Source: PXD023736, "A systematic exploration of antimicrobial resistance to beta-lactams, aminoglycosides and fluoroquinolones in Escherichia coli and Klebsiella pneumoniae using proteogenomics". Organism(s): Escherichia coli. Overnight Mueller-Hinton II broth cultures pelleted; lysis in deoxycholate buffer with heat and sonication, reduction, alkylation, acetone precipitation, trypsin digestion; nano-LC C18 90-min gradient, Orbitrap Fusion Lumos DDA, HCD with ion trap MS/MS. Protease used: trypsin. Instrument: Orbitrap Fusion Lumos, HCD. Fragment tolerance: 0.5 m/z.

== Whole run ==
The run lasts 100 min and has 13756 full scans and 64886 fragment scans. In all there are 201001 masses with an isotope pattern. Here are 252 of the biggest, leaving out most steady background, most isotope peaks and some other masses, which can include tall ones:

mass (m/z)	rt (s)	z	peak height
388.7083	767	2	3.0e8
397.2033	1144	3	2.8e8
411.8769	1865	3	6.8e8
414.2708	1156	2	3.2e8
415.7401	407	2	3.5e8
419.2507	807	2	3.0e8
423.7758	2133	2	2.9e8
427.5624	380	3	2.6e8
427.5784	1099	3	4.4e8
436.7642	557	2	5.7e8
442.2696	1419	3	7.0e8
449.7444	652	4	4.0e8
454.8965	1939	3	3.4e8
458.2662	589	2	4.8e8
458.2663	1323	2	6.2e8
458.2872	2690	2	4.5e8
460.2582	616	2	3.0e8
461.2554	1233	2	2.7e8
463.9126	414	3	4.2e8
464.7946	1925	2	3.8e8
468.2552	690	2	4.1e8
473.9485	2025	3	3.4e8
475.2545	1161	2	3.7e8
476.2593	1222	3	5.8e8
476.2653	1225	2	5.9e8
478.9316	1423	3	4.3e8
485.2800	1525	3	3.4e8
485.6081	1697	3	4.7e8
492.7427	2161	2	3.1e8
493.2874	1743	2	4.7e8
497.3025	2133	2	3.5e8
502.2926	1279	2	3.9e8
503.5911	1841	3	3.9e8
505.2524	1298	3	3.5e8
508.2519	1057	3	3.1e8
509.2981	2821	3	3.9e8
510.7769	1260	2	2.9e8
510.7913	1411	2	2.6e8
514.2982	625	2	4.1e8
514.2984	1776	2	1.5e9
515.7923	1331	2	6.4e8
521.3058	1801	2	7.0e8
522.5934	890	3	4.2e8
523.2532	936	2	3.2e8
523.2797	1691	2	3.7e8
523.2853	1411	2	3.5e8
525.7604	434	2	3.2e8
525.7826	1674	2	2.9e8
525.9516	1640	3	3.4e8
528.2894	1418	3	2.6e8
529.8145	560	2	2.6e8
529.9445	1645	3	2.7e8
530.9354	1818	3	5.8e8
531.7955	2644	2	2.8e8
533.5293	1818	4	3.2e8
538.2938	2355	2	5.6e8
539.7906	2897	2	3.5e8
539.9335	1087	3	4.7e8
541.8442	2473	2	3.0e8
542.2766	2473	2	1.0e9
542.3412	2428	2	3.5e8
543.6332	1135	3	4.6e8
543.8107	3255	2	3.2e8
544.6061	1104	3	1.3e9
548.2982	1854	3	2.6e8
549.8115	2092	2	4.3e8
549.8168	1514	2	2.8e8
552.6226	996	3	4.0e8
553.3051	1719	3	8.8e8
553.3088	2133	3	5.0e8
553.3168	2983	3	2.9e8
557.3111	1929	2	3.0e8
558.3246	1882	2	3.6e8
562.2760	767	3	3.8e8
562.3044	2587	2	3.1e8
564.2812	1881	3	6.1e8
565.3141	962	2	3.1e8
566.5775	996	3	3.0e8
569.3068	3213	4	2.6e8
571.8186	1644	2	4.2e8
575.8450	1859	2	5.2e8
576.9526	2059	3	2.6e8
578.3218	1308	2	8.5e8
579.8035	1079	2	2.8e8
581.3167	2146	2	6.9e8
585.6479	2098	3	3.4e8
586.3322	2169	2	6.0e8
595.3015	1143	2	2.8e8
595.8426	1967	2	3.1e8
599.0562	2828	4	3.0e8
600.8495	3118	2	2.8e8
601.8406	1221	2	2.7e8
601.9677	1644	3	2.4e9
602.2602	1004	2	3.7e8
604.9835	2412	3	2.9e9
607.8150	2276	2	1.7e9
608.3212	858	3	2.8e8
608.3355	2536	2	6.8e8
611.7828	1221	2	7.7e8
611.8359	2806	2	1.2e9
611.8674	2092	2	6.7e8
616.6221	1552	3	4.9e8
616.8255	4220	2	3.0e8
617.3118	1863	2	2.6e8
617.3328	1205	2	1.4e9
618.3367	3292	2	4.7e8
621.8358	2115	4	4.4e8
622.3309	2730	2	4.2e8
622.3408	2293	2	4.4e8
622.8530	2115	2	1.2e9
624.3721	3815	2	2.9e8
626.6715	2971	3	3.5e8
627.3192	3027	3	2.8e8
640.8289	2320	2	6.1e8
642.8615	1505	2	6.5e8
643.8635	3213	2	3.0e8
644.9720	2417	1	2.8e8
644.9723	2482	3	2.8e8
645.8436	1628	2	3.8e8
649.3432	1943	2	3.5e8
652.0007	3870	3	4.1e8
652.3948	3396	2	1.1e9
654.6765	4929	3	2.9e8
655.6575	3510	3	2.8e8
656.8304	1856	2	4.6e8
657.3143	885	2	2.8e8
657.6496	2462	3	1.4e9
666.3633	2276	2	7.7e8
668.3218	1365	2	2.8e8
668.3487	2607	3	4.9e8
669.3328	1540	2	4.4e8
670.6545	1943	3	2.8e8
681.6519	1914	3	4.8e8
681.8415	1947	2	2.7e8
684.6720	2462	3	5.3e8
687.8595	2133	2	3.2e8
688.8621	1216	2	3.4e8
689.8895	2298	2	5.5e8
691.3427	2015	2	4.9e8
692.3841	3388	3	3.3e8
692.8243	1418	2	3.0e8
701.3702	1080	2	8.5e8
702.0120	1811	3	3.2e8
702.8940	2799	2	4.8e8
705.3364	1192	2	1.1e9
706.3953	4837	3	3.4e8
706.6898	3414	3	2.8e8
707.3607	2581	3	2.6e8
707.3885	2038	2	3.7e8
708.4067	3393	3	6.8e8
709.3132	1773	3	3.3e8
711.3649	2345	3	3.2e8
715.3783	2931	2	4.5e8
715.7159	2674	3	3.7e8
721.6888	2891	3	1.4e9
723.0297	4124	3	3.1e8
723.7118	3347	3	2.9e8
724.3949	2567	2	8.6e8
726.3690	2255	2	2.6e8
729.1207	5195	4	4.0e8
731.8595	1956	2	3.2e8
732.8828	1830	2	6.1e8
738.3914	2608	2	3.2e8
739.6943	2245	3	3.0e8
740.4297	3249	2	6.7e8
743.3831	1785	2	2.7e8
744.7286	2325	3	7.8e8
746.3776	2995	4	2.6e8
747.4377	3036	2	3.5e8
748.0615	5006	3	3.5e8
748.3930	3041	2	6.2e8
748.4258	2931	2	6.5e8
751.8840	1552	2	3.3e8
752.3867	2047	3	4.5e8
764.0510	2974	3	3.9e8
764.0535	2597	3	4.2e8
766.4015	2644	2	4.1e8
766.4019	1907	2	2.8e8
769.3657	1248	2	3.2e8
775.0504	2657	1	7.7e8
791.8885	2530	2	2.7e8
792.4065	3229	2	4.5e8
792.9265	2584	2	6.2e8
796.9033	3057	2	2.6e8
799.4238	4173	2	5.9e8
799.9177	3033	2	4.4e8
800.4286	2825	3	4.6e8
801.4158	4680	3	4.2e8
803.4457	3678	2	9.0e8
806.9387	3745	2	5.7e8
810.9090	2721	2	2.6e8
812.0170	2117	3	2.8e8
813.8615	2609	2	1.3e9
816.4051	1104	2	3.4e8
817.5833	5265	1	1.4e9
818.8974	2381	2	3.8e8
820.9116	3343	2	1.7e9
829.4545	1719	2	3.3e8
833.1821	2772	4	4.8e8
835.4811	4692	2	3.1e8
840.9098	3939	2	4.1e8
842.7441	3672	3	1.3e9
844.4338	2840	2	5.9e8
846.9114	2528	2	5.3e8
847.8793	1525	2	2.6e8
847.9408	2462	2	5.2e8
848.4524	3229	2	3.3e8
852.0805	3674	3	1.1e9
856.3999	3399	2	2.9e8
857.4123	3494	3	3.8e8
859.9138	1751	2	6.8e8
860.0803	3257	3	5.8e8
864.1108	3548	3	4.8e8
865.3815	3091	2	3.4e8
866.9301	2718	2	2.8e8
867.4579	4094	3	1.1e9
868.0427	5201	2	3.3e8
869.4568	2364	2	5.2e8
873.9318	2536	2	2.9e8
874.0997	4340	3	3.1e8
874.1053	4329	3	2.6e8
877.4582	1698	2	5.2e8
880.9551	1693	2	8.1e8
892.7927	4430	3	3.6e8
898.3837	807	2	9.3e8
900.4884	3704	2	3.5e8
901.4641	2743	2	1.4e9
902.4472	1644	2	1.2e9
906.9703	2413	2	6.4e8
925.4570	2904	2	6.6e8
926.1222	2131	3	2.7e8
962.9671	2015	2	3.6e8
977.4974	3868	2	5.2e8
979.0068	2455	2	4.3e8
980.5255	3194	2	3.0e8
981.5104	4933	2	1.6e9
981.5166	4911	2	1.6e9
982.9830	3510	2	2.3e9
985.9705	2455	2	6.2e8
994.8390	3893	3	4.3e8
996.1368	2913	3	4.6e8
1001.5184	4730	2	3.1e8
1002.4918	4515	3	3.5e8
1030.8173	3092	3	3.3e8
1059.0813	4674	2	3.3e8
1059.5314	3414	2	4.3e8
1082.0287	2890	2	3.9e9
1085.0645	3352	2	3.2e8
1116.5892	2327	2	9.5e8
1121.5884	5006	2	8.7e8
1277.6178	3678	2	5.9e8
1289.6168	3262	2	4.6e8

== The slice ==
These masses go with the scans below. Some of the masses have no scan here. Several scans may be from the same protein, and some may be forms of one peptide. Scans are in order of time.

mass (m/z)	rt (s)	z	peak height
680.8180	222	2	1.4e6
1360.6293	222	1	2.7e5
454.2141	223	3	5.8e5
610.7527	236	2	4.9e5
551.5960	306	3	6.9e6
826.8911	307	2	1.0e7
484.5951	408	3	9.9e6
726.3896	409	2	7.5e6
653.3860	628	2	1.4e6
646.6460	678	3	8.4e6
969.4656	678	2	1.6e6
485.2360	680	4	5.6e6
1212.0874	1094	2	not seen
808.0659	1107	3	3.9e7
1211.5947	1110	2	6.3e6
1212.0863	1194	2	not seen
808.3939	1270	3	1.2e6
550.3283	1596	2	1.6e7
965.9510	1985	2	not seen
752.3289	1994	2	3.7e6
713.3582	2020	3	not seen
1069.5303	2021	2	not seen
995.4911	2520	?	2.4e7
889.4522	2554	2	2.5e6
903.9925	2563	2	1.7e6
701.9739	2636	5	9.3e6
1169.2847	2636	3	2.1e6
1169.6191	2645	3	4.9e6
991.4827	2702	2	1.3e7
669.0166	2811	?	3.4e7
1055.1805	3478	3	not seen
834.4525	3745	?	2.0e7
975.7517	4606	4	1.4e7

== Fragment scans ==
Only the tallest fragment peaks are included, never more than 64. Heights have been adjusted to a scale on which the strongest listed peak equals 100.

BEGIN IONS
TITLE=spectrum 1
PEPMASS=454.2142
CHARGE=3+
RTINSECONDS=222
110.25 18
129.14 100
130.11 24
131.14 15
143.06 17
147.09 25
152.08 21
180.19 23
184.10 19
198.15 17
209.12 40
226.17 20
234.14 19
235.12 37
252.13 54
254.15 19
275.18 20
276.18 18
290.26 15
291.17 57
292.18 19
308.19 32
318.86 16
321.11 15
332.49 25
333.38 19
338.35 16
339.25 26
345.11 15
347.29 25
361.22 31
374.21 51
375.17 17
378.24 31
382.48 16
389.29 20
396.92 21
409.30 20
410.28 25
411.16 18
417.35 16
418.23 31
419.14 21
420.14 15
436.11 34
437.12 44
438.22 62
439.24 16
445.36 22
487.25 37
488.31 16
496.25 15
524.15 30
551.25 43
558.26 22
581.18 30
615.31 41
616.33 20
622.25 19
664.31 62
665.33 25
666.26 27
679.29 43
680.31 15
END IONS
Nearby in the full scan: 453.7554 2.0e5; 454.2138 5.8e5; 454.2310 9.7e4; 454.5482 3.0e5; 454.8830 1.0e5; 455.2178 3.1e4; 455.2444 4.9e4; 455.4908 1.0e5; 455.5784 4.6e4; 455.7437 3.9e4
Ions assigned:
147.09	y_1
234.14	y_2
291.17	y_3
438.22	y_4
551.25	y_5
622.25	y_6
679.29	y_7
252.13	b_2
524.15	b_6
581.18	b_7
321.11	b_3-18
436.11	b_5-17
496.25	a_6
439.24	y_4 13C
680.31	y_7 13C
Match: NHSGGAGTGAIM[+15.9949]GSK - 99%
Protein: Uncharacterized oxidoreductase YdhV (ydhV, P76192)

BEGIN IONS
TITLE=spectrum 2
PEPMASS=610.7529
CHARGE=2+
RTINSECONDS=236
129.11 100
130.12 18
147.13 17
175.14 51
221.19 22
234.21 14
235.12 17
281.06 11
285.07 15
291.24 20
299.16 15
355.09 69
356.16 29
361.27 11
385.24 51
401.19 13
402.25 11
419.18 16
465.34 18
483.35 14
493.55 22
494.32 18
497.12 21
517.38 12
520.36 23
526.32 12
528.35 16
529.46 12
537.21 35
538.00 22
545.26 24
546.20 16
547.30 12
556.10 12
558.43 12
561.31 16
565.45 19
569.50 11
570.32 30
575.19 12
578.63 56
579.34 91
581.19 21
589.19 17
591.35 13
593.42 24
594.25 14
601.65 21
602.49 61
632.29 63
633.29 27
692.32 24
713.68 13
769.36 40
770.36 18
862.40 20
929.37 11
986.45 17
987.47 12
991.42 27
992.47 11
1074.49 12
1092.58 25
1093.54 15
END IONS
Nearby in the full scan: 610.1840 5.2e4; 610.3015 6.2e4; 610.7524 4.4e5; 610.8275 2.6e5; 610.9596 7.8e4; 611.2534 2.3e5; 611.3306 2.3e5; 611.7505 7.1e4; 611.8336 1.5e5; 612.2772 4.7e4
Ions assigned:
175.14	y_1
385.24	y_3
545.26	y_4
632.29	y_5
769.36	y_6
929.37	y_7
465.34	y_7^2
986.45	y_8
537.21	y_9^2
235.12	b_2
589.19	b_5
601.65	precursor-18^2
633.29	y_5 13C
770.36	y_6 13C
987.47	y_8 13C
Match: M[+15.9949]SGC[+57.0215]HSC[+57.0215]PIR - 99%
Protein: Uncharacterized oxidoreductase YdhV (ydhV, P76192)

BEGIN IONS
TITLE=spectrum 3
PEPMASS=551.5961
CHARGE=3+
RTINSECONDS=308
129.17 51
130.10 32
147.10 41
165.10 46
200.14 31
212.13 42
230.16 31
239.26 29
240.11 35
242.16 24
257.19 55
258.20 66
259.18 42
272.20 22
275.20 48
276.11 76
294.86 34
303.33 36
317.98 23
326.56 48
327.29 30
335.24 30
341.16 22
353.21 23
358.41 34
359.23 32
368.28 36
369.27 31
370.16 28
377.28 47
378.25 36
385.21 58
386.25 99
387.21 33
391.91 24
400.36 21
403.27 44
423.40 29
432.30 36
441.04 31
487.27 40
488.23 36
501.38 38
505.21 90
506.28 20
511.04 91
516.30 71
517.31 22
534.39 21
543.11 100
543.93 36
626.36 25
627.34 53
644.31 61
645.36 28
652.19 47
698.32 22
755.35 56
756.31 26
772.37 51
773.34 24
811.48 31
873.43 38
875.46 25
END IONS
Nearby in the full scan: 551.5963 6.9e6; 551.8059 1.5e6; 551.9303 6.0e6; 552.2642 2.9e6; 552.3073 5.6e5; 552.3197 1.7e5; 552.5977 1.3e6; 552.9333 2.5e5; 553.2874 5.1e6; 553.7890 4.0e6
Ions assigned:
147.10	y_1
275.20	y_2
403.27	y_3
516.30	y_4
644.31	y_5
772.37	y_6
873.43	y_7
501.38	y_8^2
276.11	b_2
652.19	b_5
257.19	y_2-18
385.21	y_3-18
505.21	b_4 or b_8^2
517.31	y_4 13C
645.36	y_5 13C
773.34	y_6 13C
Match: M[+15.9949]QTQM[+15.9949]QTQQIQQK - 99%
Protein: Uncharacterized protein YhhA (yhhA, P0ADX7)

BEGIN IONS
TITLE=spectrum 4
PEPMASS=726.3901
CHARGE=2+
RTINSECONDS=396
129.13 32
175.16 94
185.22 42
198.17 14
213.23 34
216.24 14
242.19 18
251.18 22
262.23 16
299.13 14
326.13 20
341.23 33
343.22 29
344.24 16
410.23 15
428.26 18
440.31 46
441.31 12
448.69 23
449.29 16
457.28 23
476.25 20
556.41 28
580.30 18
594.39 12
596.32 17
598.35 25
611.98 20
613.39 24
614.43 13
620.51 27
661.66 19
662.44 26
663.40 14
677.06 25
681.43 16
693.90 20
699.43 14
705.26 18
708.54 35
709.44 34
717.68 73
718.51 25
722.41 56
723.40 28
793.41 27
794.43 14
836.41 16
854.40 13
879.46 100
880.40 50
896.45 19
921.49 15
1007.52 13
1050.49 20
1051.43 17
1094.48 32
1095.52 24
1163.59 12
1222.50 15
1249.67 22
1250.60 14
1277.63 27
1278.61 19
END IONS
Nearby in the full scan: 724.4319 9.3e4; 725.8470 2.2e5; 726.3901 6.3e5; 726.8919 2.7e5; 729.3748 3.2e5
Ions assigned:
175.16	y_1
343.22	y_3
457.28	y_4
613.39	y_5
896.45	y_8
448.69	y_8^2
620.51	y_11^2
677.06	y_12^2
213.23	b_2
341.23	b_3
428.26	b_4
1277.63	b_12
596.32	y_5-17
879.46	y_8-17
1007.52	y_9-17
410.23	b_4-18
185.22	a_2
1249.67	a_12
556.41	b_5 or y_10^2
717.68	precursor-18^2
614.43	y_5 13C
880.40	y_8-17 13C
1278.61	b_12 13C
Match: VLQSQPGERNPAR - 99%
Protein: Uncharacterized protein YhhA (yhhA, P0ADX7)

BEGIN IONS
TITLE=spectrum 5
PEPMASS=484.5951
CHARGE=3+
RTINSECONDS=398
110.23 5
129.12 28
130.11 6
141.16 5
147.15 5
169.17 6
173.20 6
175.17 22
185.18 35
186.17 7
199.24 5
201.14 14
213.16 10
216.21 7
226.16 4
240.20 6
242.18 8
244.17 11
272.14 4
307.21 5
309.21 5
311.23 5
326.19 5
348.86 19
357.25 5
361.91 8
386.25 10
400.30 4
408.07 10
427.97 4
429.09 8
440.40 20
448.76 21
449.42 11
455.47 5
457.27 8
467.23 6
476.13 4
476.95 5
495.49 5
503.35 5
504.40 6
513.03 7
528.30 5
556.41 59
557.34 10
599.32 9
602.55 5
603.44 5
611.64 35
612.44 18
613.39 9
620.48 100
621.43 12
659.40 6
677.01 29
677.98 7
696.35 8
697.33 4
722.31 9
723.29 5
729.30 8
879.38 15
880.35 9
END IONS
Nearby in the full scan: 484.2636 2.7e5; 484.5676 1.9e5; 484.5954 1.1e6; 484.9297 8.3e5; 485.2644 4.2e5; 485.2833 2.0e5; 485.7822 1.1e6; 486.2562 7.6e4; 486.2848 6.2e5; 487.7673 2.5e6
Same neutral mass as scan 4, in a different charge state and at about the same time. The peaks in common include scan 4's b_2, y_1, y_4, y_8^2, y_11^2 and y_12^2.
Ions assigned:
175.17	y_1
457.27	y_4
448.76	y_8^2
513.03	y_9^2
620.48	y_11^2
677.01	y_12^2
213.16	b_2
326.19	y_3-17
611.64	y_11-18^2
185.18	a_2
556.41	b_5 or y_10^2
Match: VLQSQPGERNPAR - 99%
Protein: Uncharacterized protein YhhA (yhhA, P0ADX7)

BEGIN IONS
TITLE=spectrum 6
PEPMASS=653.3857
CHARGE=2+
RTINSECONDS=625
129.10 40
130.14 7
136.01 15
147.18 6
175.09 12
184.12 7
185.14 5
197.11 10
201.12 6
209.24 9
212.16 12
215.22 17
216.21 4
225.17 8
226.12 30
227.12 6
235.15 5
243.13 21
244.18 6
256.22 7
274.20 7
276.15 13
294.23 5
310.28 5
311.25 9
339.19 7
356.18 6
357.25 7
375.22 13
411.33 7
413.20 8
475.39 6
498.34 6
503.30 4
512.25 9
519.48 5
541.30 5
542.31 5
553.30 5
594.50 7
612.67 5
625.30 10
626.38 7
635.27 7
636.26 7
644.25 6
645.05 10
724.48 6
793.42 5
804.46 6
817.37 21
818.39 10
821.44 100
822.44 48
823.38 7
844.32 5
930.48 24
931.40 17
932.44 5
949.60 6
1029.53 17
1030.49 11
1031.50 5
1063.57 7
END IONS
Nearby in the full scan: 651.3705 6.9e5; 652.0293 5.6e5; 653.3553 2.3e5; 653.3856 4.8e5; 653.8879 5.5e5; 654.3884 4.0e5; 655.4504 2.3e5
Ions assigned:
175.09	y_1
276.15	y_2
413.20	y_3
512.25	y_4
625.30	y_5
724.48	y_6
821.44	y_7
411.33	y_7^2
949.60	y_8
475.39	y_8^2
1063.57	y_9
243.13	b_2
357.25	b_3
804.46	y_7-17
225.17	b_2-18
339.19	b_3-18
215.22	a_2
822.44	y_7 13C
Match: ELNKPVIVHTR - 99%
Protein: Uncharacterized metal-dependent hydrolase YcfH (ycfH, P0AFQ9)

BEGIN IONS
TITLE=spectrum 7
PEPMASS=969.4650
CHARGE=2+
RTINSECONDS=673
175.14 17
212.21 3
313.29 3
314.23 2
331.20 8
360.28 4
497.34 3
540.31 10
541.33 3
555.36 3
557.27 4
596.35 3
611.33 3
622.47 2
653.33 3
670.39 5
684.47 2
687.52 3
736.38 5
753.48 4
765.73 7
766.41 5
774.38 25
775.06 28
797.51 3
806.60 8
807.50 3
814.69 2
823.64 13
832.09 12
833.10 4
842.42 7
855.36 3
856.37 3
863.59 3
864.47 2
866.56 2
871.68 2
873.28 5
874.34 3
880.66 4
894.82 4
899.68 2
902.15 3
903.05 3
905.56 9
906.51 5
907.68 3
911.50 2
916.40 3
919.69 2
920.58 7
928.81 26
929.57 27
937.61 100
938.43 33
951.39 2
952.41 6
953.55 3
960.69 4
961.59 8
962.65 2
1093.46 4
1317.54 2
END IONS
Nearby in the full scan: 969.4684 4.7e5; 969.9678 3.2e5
Ions assigned:
175.14	y_1
331.20	y_2
557.27	y_4
670.39	y_5
806.60	y_13^2
212.21	b_2
856.37	b_8
313.29	y_2-18
540.31	y_4-17
653.33	y_5-17
937.61	y_7-17
596.35	b_6-18
1093.46	a_10
541.33	y_4-17 13C
938.43	y_7-17 13C
Match: NPDSSLNQQHM[+15.9949]LPERR - 90%
Protein: Uncharacterized protein YhhA (yhhA, P0ADX7)

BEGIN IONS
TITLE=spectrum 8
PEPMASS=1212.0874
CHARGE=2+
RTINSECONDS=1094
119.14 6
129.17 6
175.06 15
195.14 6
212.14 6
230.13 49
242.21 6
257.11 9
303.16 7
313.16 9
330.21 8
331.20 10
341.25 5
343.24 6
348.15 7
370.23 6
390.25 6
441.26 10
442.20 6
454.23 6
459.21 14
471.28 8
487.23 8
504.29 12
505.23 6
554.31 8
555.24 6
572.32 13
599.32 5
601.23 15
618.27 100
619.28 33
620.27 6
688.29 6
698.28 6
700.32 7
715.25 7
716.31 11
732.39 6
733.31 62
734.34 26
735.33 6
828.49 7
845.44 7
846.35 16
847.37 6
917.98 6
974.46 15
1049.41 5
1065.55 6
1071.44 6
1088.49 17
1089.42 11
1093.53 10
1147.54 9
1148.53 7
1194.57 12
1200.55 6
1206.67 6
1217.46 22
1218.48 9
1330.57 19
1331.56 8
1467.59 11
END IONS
Ions assigned:
175.06	y_1
390.25	y_3
504.29	y_4
618.27	y_5
733.31	y_6
846.35	y_7
974.46	y_8
1088.49	y_9
1217.46	y_10
1330.57	y_11
1467.59	y_12
230.13	b_2
331.20	b_3
459.21	b_4
572.32	b_5
700.32	b_6
828.49	b_7
1093.53	b_9
1206.67	b_10
487.23	y_4-17
601.23	y_5-17
715.25	y_6-18
716.31	y_6-17
1071.44	y_9-17
1200.55	y_10-17
212.14	b_2-18
313.16	b_3-18
441.26	b_4-18
554.31	b_5-18
1065.55	a_9
619.28	y_5 13C
734.34	y_6 13C
847.37	y_7 13C
1089.42	y_9 13C
1218.48	y_10 13C
1331.56	y_11 13C
Match: TQTQLQQQHLENQIN[+0.9840]NNSQR - 65%; else TQTQLQQQHLENQINN[+0.9840]NSQR - 20%; else TQTQLQQQHLENQINNN[+0.9840]SQR - 10%
Protein: Uncharacterized protein YhhA (yhhA, P0ADX7)

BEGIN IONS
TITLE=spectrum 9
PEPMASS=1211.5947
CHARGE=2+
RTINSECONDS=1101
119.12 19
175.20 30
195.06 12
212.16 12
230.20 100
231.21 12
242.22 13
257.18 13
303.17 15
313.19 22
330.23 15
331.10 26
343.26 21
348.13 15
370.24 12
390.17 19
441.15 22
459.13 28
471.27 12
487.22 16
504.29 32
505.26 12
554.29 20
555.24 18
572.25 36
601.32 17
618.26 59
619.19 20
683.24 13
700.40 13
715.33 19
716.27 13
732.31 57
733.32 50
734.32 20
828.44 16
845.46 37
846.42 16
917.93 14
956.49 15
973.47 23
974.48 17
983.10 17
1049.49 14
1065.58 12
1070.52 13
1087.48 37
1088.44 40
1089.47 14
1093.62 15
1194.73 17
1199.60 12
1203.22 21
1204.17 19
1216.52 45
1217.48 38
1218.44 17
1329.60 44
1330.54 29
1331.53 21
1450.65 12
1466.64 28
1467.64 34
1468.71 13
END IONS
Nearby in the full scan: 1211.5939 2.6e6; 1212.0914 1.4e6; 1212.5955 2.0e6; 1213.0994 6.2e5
Ions assigned:
175.20	y_1
390.17	y_3
504.29	y_4
618.26	y_5
732.31	y_6
845.46	y_7
973.47	y_8
1087.48	y_9
1216.52	y_10
1329.60	y_11
1466.64	y_12
230.20	b_2
331.10	b_3
459.13	b_4
572.25	b_5
700.40	b_6
828.44	b_7
956.49	b_8
1093.62	b_9
487.22	y_4-17
601.32	y_5-17
715.33	y_6-17
1070.52	y_9-17
212.16	b_2-18
313.19	b_3-18
441.15	b_4-18
554.29	b_5-18
683.24	b_6-17
1065.58	a_9
303.17	y_2 or a_3
505.26	y_4 13C
619.19	y_5 13C
846.42	y_7 13C
974.48	y_8 13C
1217.48	y_10 13C
1330.54	y_11 13C
Match: TQTQLQQQHLENQINNNSQR - 99%
Protein: Uncharacterized protein YhhA (yhhA, P0ADX7)

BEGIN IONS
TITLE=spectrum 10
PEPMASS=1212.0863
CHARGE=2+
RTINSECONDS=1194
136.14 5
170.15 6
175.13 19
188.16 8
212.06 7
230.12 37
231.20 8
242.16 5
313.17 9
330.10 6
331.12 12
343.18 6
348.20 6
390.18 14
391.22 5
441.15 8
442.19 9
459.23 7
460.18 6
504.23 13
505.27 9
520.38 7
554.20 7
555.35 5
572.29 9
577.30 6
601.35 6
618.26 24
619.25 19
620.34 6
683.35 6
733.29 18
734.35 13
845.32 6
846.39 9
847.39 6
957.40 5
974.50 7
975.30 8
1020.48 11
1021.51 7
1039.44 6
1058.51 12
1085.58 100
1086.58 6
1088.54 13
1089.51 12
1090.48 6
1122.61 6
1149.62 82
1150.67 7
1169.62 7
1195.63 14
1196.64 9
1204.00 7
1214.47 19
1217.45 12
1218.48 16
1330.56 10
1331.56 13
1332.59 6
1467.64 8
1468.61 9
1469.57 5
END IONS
Relative to scan 9, the neutral mass is about 0.98 Da heavier. Recurring here: scan 9's b_2, b_3, b_4, b_5, y_1, y_3, y_4 and y_5.
Ions assigned:
175.13	y_1
390.18	y_3
504.23	y_4
618.26	y_5
733.29	y_6
846.39	y_7
974.50	y_8
1088.54	y_9
1217.45	y_10
1330.56	y_11
1467.64	y_12
230.12	b_2
331.12	b_3
459.23	b_4
572.29	b_5
957.40	y_8-17
212.06	b_2-18
313.17	b_3-18
441.15	b_4-18
442.19	b_4-17
554.20	b_5-18
683.35	b_6-17
847.39	y_7 13C
Match: TQTQLQQQHLENQIN[+0.9840]NNSQR - 55%; else TQTQLQQQHLENQINN[+0.9840]NSQR - 25%; else TQTQLQQQHLENQINNN[+0.9840]SQR - 15%
Protein: Uncharacterized protein YhhA (yhhA, P0ADX7)

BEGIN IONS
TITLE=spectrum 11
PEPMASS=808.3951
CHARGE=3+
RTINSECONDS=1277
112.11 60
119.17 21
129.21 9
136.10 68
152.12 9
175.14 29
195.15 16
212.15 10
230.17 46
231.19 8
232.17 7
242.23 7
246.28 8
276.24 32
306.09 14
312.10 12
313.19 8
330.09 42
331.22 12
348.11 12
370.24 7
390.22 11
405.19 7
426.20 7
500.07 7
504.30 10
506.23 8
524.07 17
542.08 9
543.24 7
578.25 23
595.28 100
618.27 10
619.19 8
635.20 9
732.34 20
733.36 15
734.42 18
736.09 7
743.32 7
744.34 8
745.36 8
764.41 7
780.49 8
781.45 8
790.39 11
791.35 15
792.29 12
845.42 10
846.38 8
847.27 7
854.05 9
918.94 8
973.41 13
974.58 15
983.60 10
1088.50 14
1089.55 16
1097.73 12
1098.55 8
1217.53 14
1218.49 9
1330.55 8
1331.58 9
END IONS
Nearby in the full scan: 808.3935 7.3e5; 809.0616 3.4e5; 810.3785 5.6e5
Compared with scan 9, the neutral mass is about 0.99 Da heavier. Recurring here: that scan's b_2, y_1, y_3, y_4, y_5, y_6, y_7 and y_8.
Ions assigned:
175.14	y_1
152.12	y_2^2
390.22	y_3
504.30	y_4
618.27	y_5
732.34	y_6
845.42	y_7
973.41	y_8
1088.50	y_9
1217.53	y_10
1330.55	y_11
734.42	y_12^2
1097.73	y_18^2
230.17	b_2
212.15	b_2-18
595.28	b_10-18^2 or b_10-17^2
1218.49	y_10 13C
1331.58	y_11 13C
Match: TQTQLQQQHLEN[+0.9840]QINNNSQR - 55%; else TQTQLQQQHLENQ[+0.9840]INNNSQR - 20%; else TQTQLQQQHLENQIN[+0.9840]NNSQR - 10%; else TQTQLQQQHLENQINN[+0.9840]NSQR - 10%
Protein: Uncharacterized protein YhhA (yhhA, P0ADX7)

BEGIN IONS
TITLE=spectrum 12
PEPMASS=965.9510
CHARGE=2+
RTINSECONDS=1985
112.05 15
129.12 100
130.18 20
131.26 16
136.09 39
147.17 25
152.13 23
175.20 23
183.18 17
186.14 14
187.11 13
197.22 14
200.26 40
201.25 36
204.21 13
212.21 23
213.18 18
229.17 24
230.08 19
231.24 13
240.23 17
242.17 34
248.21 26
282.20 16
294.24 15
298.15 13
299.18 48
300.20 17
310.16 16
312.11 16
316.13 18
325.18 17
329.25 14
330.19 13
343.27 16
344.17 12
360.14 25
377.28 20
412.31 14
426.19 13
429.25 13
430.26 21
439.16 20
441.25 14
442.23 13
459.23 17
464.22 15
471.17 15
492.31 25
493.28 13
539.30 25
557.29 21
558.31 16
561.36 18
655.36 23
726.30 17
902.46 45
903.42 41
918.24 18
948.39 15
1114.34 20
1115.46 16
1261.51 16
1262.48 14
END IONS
Ions assigned:
147.17	y_1
248.21	y_2
377.28	y_3
492.31	y_4
655.36	y_5
726.30	y_6
1261.51	y_11
229.17	b_2
300.20	b_3
557.29	b_5
129.12	y_1-18
282.20	b_3-18
539.30	b_5-18
136.09	immonium Y
1262.48	y_11 13C
Match: EVAKELFGSEDAYDETK - 99%
Protein: Uncharacterized oxidoreductase YdhV (ydhV, P76192)

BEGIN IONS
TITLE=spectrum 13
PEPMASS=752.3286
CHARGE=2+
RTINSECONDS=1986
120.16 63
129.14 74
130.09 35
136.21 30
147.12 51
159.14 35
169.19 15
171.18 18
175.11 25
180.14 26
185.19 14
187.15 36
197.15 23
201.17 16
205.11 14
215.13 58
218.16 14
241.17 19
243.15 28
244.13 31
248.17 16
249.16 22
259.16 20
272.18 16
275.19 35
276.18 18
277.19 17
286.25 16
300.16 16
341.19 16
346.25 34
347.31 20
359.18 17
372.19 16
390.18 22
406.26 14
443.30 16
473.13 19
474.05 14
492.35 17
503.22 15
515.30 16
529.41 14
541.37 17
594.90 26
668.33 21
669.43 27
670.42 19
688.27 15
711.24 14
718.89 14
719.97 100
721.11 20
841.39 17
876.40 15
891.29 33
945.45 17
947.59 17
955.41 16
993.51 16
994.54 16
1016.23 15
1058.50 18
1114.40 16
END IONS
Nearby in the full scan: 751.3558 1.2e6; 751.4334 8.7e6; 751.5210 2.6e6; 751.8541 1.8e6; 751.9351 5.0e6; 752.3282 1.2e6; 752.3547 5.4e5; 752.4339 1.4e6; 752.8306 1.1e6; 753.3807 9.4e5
Relative to scan 12, this peptide measures about 427.24 Da lighter. Recurring here: that scan's y_1, y_2 and y_4.
Ions assigned:
147.12	y_1
248.17	y_2
492.35	y_4
841.39	y_7
529.41	y_9^2
1114.40	y_10
243.15	b_2
390.18	b_3
129.14	y_1-18
359.18	y_3-18
372.19	b_3-18
994.54	b_9-18
215.13	a_2
120.16	immonium F
136.21	immonium Y
Match: ELFGSEDAYDETK - 99%
Protein: Uncharacterized oxidoreductase YdhV (ydhV, P76192)

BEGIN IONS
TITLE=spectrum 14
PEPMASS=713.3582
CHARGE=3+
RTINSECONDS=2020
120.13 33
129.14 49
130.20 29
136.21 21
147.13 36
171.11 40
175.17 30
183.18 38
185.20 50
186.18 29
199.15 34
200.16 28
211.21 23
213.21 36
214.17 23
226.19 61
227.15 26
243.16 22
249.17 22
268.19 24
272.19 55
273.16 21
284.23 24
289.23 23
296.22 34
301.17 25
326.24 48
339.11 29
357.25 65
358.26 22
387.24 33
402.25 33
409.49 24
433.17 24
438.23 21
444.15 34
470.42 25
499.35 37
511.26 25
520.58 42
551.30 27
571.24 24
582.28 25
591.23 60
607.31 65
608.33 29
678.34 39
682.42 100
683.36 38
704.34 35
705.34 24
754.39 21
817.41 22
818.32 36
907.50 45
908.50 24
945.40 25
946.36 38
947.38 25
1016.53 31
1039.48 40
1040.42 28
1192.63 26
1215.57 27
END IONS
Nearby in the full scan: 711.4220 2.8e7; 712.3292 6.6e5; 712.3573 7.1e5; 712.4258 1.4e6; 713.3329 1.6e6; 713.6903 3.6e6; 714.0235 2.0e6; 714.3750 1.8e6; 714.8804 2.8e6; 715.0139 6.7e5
Ions assigned:
147.13	y_1
357.25	y_3
470.42	y_4
682.42	y_6
907.50	y_8
1192.63	y_11
272.19	b_2
444.15	b_4
591.23	b_5
296.22	b_5^2
704.34	b_6
818.32	b_7
946.36	b_8
243.16	y_2-17
607.31	b_11-18^2
301.17	a_3
129.14	a_1 or y_1-18
358.26	y_3 13C
683.36	y_6 13C
908.50	y_8 13C
947.38	b_8 13C
Match: RN[+0.9840]GDM[+15.9949]LNQPSTPQPDIPLK - 98%
Protein: Uncharacterized protein YhhA (yhhA, P0ADX7)

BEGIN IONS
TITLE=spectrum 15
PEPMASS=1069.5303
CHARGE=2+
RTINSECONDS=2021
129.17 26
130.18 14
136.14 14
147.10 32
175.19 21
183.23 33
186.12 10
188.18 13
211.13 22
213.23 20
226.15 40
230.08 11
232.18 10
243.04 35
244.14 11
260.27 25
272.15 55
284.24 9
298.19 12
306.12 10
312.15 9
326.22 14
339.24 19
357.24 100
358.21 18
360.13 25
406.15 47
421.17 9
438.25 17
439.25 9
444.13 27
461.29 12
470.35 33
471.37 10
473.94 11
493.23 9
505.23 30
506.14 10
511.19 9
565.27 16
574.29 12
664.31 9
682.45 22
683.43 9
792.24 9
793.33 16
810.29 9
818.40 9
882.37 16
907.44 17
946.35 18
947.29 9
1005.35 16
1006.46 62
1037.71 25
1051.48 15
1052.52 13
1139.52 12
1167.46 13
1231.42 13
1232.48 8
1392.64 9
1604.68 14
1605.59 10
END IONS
Same neutral mass as scan 14, at another charge and at about the same time. Recurring here: that scan's b_4, b_7, b_8, y_1, y_3, y_4, y_6 and y_8.
Ions assigned:
147.10	y_1
260.27	y_2
357.24	y_3
470.35	y_4
682.45	y_6
907.44	y_8
505.23	y_9^2
272.15	b_2
444.13	b_4
818.40	b_7
946.35	b_8
1231.42	b_11
339.24	y_3-18
312.15	b_3-17
574.29	b_5-17
129.17	a_1 or y_1-18
358.21	y_3 13C
471.37	y_4 13C
683.43	y_6 13C
947.29	b_8 13C
1232.48	b_11 13C
Match: RN[+0.9840]GDM[+15.9949]LNQPSTPQPDIPLK - 98%
Protein: Uncharacterized protein YhhA (yhhA, P0ADX7)

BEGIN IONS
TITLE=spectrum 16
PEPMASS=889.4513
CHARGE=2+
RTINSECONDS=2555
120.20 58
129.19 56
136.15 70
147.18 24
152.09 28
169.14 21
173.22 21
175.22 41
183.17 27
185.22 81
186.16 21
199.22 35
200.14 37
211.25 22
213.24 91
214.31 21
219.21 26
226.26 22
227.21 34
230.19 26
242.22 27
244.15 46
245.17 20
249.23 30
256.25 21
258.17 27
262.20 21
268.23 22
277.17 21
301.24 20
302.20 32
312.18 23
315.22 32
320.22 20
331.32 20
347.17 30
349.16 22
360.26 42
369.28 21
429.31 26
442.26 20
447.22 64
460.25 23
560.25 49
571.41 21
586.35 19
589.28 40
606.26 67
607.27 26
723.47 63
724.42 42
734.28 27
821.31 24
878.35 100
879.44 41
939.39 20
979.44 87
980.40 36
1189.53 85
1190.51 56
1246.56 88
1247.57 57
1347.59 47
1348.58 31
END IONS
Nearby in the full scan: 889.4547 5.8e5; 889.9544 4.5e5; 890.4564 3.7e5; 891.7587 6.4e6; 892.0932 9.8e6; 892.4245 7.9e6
Ions assigned:
175.22	y_1
262.20	y_2
349.16	y_3
606.26	y_5
734.28	y_7
821.31	y_8
878.35	y_9
979.44	y_10
1189.53	y_12
1246.56	y_13
1347.59	y_14
213.24	b_2
360.26	b_3
589.28	b_6
586.35	y_12-18^2
571.41	b_6-18
185.22	a_2
120.20	immonium F
607.27	y_5 13C
879.44	y_9 13C
980.40	y_10 13C
1190.51	y_12 13C
1247.57	y_13 13C
1348.58	y_14 13C
Match: LVFATGPLTGSGAPC[+57.0215]SSR - 99%
Protein: Uncharacterized oxidoreductase YdhV (ydhV, P76192)

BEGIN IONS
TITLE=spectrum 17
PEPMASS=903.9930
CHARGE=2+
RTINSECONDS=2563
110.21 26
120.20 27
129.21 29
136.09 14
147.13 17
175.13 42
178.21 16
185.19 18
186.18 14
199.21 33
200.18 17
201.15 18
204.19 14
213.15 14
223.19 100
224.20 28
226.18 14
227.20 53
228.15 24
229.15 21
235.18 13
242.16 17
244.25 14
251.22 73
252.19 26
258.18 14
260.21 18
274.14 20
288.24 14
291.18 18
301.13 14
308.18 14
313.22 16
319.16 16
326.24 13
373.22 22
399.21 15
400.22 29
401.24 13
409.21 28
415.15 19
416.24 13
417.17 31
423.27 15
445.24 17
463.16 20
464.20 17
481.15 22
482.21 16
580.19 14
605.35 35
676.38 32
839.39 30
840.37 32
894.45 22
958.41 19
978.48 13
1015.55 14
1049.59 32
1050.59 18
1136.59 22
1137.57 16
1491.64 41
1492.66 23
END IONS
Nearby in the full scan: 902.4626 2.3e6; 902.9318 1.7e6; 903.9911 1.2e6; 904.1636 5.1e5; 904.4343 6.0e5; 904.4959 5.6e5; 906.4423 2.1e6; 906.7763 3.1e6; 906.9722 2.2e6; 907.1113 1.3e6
Ions assigned:
175.13	y_1
409.21	y_3
605.35	y_5
676.38	y_6
1049.59	y_9
1136.59	y_10
227.20	b_2
326.24	b_3
308.18	b_3-18
199.21	a_2
110.21	immonium H
136.09	immonium Y
1050.59	y_9 13C
1137.57	y_10 13C
Match: LLVETDSPYLAPVPHR - 99%
Protein: Uncharacterized metal-dependent hydrolase YcfH (ycfH, P0AFQ9)

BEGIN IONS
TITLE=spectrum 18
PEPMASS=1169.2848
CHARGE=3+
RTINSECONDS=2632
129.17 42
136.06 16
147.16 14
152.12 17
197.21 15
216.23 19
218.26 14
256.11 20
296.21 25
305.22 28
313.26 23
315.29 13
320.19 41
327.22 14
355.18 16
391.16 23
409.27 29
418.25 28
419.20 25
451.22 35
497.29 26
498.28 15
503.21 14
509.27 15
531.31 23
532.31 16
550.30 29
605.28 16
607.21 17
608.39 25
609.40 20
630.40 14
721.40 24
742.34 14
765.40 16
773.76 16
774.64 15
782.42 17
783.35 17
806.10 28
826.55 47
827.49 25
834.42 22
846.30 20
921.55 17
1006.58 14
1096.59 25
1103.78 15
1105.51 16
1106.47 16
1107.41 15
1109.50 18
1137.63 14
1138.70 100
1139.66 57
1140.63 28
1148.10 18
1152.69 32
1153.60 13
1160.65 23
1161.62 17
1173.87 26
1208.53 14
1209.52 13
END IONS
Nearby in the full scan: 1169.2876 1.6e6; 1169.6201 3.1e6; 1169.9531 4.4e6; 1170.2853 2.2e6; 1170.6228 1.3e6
Ions assigned:
147.16	y_1
218.26	y_2
305.22	y_3
418.25	y_4
630.40	y_6
826.55	y_8
1138.70	y_11
1173.87	y_22^2
320.19	b_3
605.28	b_6
1160.65	b_11
806.10	b_15^2
129.17	y_1-18
391.16	a_4
531.31	y_5 or b_10^2
136.06	immonium Y
827.49	y_8 13C
1139.66	y_11 13C
1161.62	b_11 13C
Match: GM[+15.9949]DVADKISQVPTHDVGPYQNVPSKPVVILSAK - 90%
Protein: Peptidyl-prolyl cis-trans isomerase A (ppiA, P0AFL5)

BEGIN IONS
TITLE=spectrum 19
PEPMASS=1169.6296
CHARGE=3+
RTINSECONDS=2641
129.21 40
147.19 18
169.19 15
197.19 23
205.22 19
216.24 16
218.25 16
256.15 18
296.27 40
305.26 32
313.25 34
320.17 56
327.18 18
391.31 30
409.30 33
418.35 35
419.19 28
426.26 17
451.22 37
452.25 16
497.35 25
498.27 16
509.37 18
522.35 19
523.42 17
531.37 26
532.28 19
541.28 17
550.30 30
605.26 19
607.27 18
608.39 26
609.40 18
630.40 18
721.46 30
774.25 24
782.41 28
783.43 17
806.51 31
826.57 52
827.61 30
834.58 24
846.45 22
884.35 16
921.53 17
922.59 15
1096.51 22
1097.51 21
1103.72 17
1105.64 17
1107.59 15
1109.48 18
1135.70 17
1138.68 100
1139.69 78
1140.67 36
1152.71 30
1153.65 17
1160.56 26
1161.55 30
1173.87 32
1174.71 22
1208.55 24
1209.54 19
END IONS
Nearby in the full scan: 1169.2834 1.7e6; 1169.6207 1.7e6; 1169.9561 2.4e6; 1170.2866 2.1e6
Ions assigned:
147.19	y_1
218.25	y_2
305.26	y_3
418.35	y_4
531.37	y_5
630.40	y_6
826.57	y_8
1138.68	y_11
1173.87	y_22^2
205.22	b_2
320.17	b_3
605.26	b_6
846.45	b_8
1160.56	b_11
129.21	y_1-18
827.61	y_8 13C
1139.69	y_11 13C
Match: GM[+15.9949]DVADKISQVPTHDVGPYQNVPSKPVVILSAK picked at isotope +1 - 55%; else GM[+15.9949]DVADKISQ[+0.9840]VPTHDVGPYQNVPSKPVVILSAK - 25%; else GM[+15.9949]DVADKISQVPTHDVGPYQN[+0.9840]VPSKPVVILSAK - 10%
Protein: Peptidyl-prolyl cis-trans isomerase A (ppiA, P0AFL5)

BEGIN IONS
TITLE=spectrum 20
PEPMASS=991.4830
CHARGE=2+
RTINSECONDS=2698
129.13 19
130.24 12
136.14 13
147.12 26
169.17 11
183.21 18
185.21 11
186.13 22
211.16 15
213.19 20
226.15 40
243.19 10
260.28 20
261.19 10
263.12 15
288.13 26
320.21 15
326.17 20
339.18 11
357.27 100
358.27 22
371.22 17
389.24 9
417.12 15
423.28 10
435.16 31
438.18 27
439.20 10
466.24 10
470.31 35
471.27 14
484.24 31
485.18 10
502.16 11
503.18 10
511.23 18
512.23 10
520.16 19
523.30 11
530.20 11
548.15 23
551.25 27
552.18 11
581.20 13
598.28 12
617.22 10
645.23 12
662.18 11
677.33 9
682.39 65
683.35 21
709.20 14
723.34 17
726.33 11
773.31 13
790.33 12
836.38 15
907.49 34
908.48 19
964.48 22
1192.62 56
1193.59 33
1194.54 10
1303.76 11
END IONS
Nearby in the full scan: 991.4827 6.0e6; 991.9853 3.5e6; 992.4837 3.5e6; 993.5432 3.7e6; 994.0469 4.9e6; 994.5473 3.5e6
Compared with scan 15, this peptide measures about 156.09 Da lighter. Recurring here: that scan's y_1, y_2, y_3, y_4, y_6 and y_8. Moved by the same mass: scan 15's b_4 to 288.13 (b_3 here), b_7 to 662.18 (b_6 here), b_8 to 790.33 (b_7 here).
Ions assigned:
147.12	y_1
260.28	y_2
357.27	y_3
470.31	y_4
682.39	y_6
907.49	y_8
1192.62	y_11
288.13	b_3
435.16	b_4
548.15	b_5
662.18	b_6
790.33	b_7
129.13	y_1-18
243.19	y_2-17
339.18	y_3-18
417.12	b_4-18
530.20	b_5-18
645.23	b_6-17
773.31	b_7-17
520.16	a_5
358.27	y_3 13C
471.27	y_4 13C
683.35	y_6 13C
908.48	y_8 13C
1193.59	y_11 13C
Match: N[+0.9840]GDM[+15.9949]LNQPSTPQPDIPLK - 98%
Protein: Uncharacterized protein YhhA (yhhA, P0ADX7)

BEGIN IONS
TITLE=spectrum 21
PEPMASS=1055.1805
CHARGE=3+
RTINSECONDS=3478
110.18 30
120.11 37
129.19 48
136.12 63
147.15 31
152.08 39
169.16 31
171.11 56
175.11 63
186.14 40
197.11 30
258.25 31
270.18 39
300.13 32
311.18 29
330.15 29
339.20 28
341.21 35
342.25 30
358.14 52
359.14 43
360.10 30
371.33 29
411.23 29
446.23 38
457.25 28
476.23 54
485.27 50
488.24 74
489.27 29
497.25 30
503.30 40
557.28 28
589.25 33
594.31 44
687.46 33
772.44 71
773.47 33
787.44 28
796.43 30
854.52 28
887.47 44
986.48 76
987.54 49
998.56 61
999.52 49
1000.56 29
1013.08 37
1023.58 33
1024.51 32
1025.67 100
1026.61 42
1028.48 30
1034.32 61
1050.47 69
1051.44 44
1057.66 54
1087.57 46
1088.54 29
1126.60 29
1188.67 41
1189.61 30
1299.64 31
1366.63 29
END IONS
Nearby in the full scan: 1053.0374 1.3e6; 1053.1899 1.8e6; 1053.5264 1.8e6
Ions assigned:
175.11	y_1
772.44	y_7
887.47	y_8
1000.56	y_9
1087.57	y_10
1188.67	y_11
1057.66	y_19^2
476.23	b_4
1050.47	b_9
270.18	y_2-18
197.11	b_2-17
186.14	a_2
110.18	immonium H
120.11	immonium F
773.47	y_7 13C
1051.44	b_9 13C
1088.54	y_10 13C
1189.61	y_11 13C
Match: GRFDM[+15.9949]IISNPPFHDGM[+15.9949]QTSLDAAQTLIR - 90%
Protein: Ribosomal RNA small subunit methyltransferase C (rsmC, Q8X510)

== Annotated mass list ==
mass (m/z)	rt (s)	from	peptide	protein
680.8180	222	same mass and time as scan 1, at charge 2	NHSGGAGTGAIM[+15.9949]GSK	ydhV
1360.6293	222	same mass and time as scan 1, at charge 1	NHSGGAGTGAIM[+15.9949]GSK	ydhV
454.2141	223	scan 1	NHSGGAGTGAIM[+15.9949]GSK	ydhV
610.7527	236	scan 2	M[+15.9949]SGC[+57.0215]HSC[+57.0215]PIR	ydhV
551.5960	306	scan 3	M[+15.9949]QTQM[+15.9949]QTQQIQQK	yhhA
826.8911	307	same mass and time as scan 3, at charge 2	M[+15.9949]QTQM[+15.9949]QTQQIQQK	yhhA
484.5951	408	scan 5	VLQSQPGERNPAR	yhhA
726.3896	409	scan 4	VLQSQPGERNPAR	yhhA
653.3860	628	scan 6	ELNKPVIVHTR	ycfH
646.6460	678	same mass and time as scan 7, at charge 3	NPDSSLNQQHM[+15.9949]LPERR	yhhA
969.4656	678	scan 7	NPDSSLNQQHM[+15.9949]LPERR	yhhA
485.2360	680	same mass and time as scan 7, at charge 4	NPDSSLNQQHM[+15.9949]LPERR	yhhA
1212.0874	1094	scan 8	TQTQLQQQHLENQIN[+0.9840]NNSQR (site uncertain)	yhhA
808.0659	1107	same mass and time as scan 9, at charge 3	TQTQLQQQHLENQINNNSQR	yhhA
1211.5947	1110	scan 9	TQTQLQQQHLENQINNNSQR	yhhA
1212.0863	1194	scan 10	TQTQLQQQHLENQIN[+0.9840]NNSQR (site uncertain)	yhhA
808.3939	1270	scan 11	TQTQLQQQHLEN[+0.9840]QINNNSQR (site uncertain)	yhhA
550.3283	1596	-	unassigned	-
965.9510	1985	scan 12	EVAKELFGSEDAYDETK	ydhV
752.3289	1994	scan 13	ELFGSEDAYDETK	ydhV
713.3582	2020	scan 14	RN[+0.9840]GDM[+15.9949]LNQPSTPQPDIPLK	yhhA
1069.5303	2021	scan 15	RN[+0.9840]GDM[+15.9949]LNQPSTPQPDIPLK	yhhA
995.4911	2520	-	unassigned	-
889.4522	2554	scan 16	LVFATGPLTGSGAPC[+57.0215]SSR	ydhV
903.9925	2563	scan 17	LLVETDSPYLAPVPHR	ycfH
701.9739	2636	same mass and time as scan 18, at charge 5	GM[+15.9949]DVADKISQVPTHDVGPYQNVPSKPVVILSAK	ppiA
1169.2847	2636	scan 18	GM[+15.9949]DVADKISQVPTHDVGPYQNVPSKPVVILSAK	ppiA
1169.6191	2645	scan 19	GM[+15.9949]DVADKISQVPTHDVGPYQNVPSKPVVILSAK picked at isotope +1 (uncertain)	ppiA
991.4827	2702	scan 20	N[+0.9840]GDM[+15.9949]LNQPSTPQPDIPLK	yhhA
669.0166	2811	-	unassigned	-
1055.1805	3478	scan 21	GRFDM[+15.9949]IISNPPFHDGM[+15.9949]QTSLDAAQTLIR	rsmC
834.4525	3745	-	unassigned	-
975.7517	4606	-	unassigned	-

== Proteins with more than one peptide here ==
- Scans 1, 2, 12, 13 and 16: 5 peptides of Uncharacterized oxidoreductase YdhV (ydhV, P76192). These scans cover residues 58-75, 181-195, 304-313 and 513-529 of its 700 residues.
- Scans 3, 4, 5, 7, 8, 9, 10, 11, 14, 15 and 20: 6 peptides of Uncharacterized protein YhhA (yhhA, P0ADX7). These scans cover residues 39-51, 60-92 and 109-142 of its 146 residues.
- Scans 6 and 17: 2 peptides of Uncharacterized metal-dependent hydrolase YcfH (ycfH, P0AFQ9). These scans cover residues 122-132 and 200-215 of its 265 residues.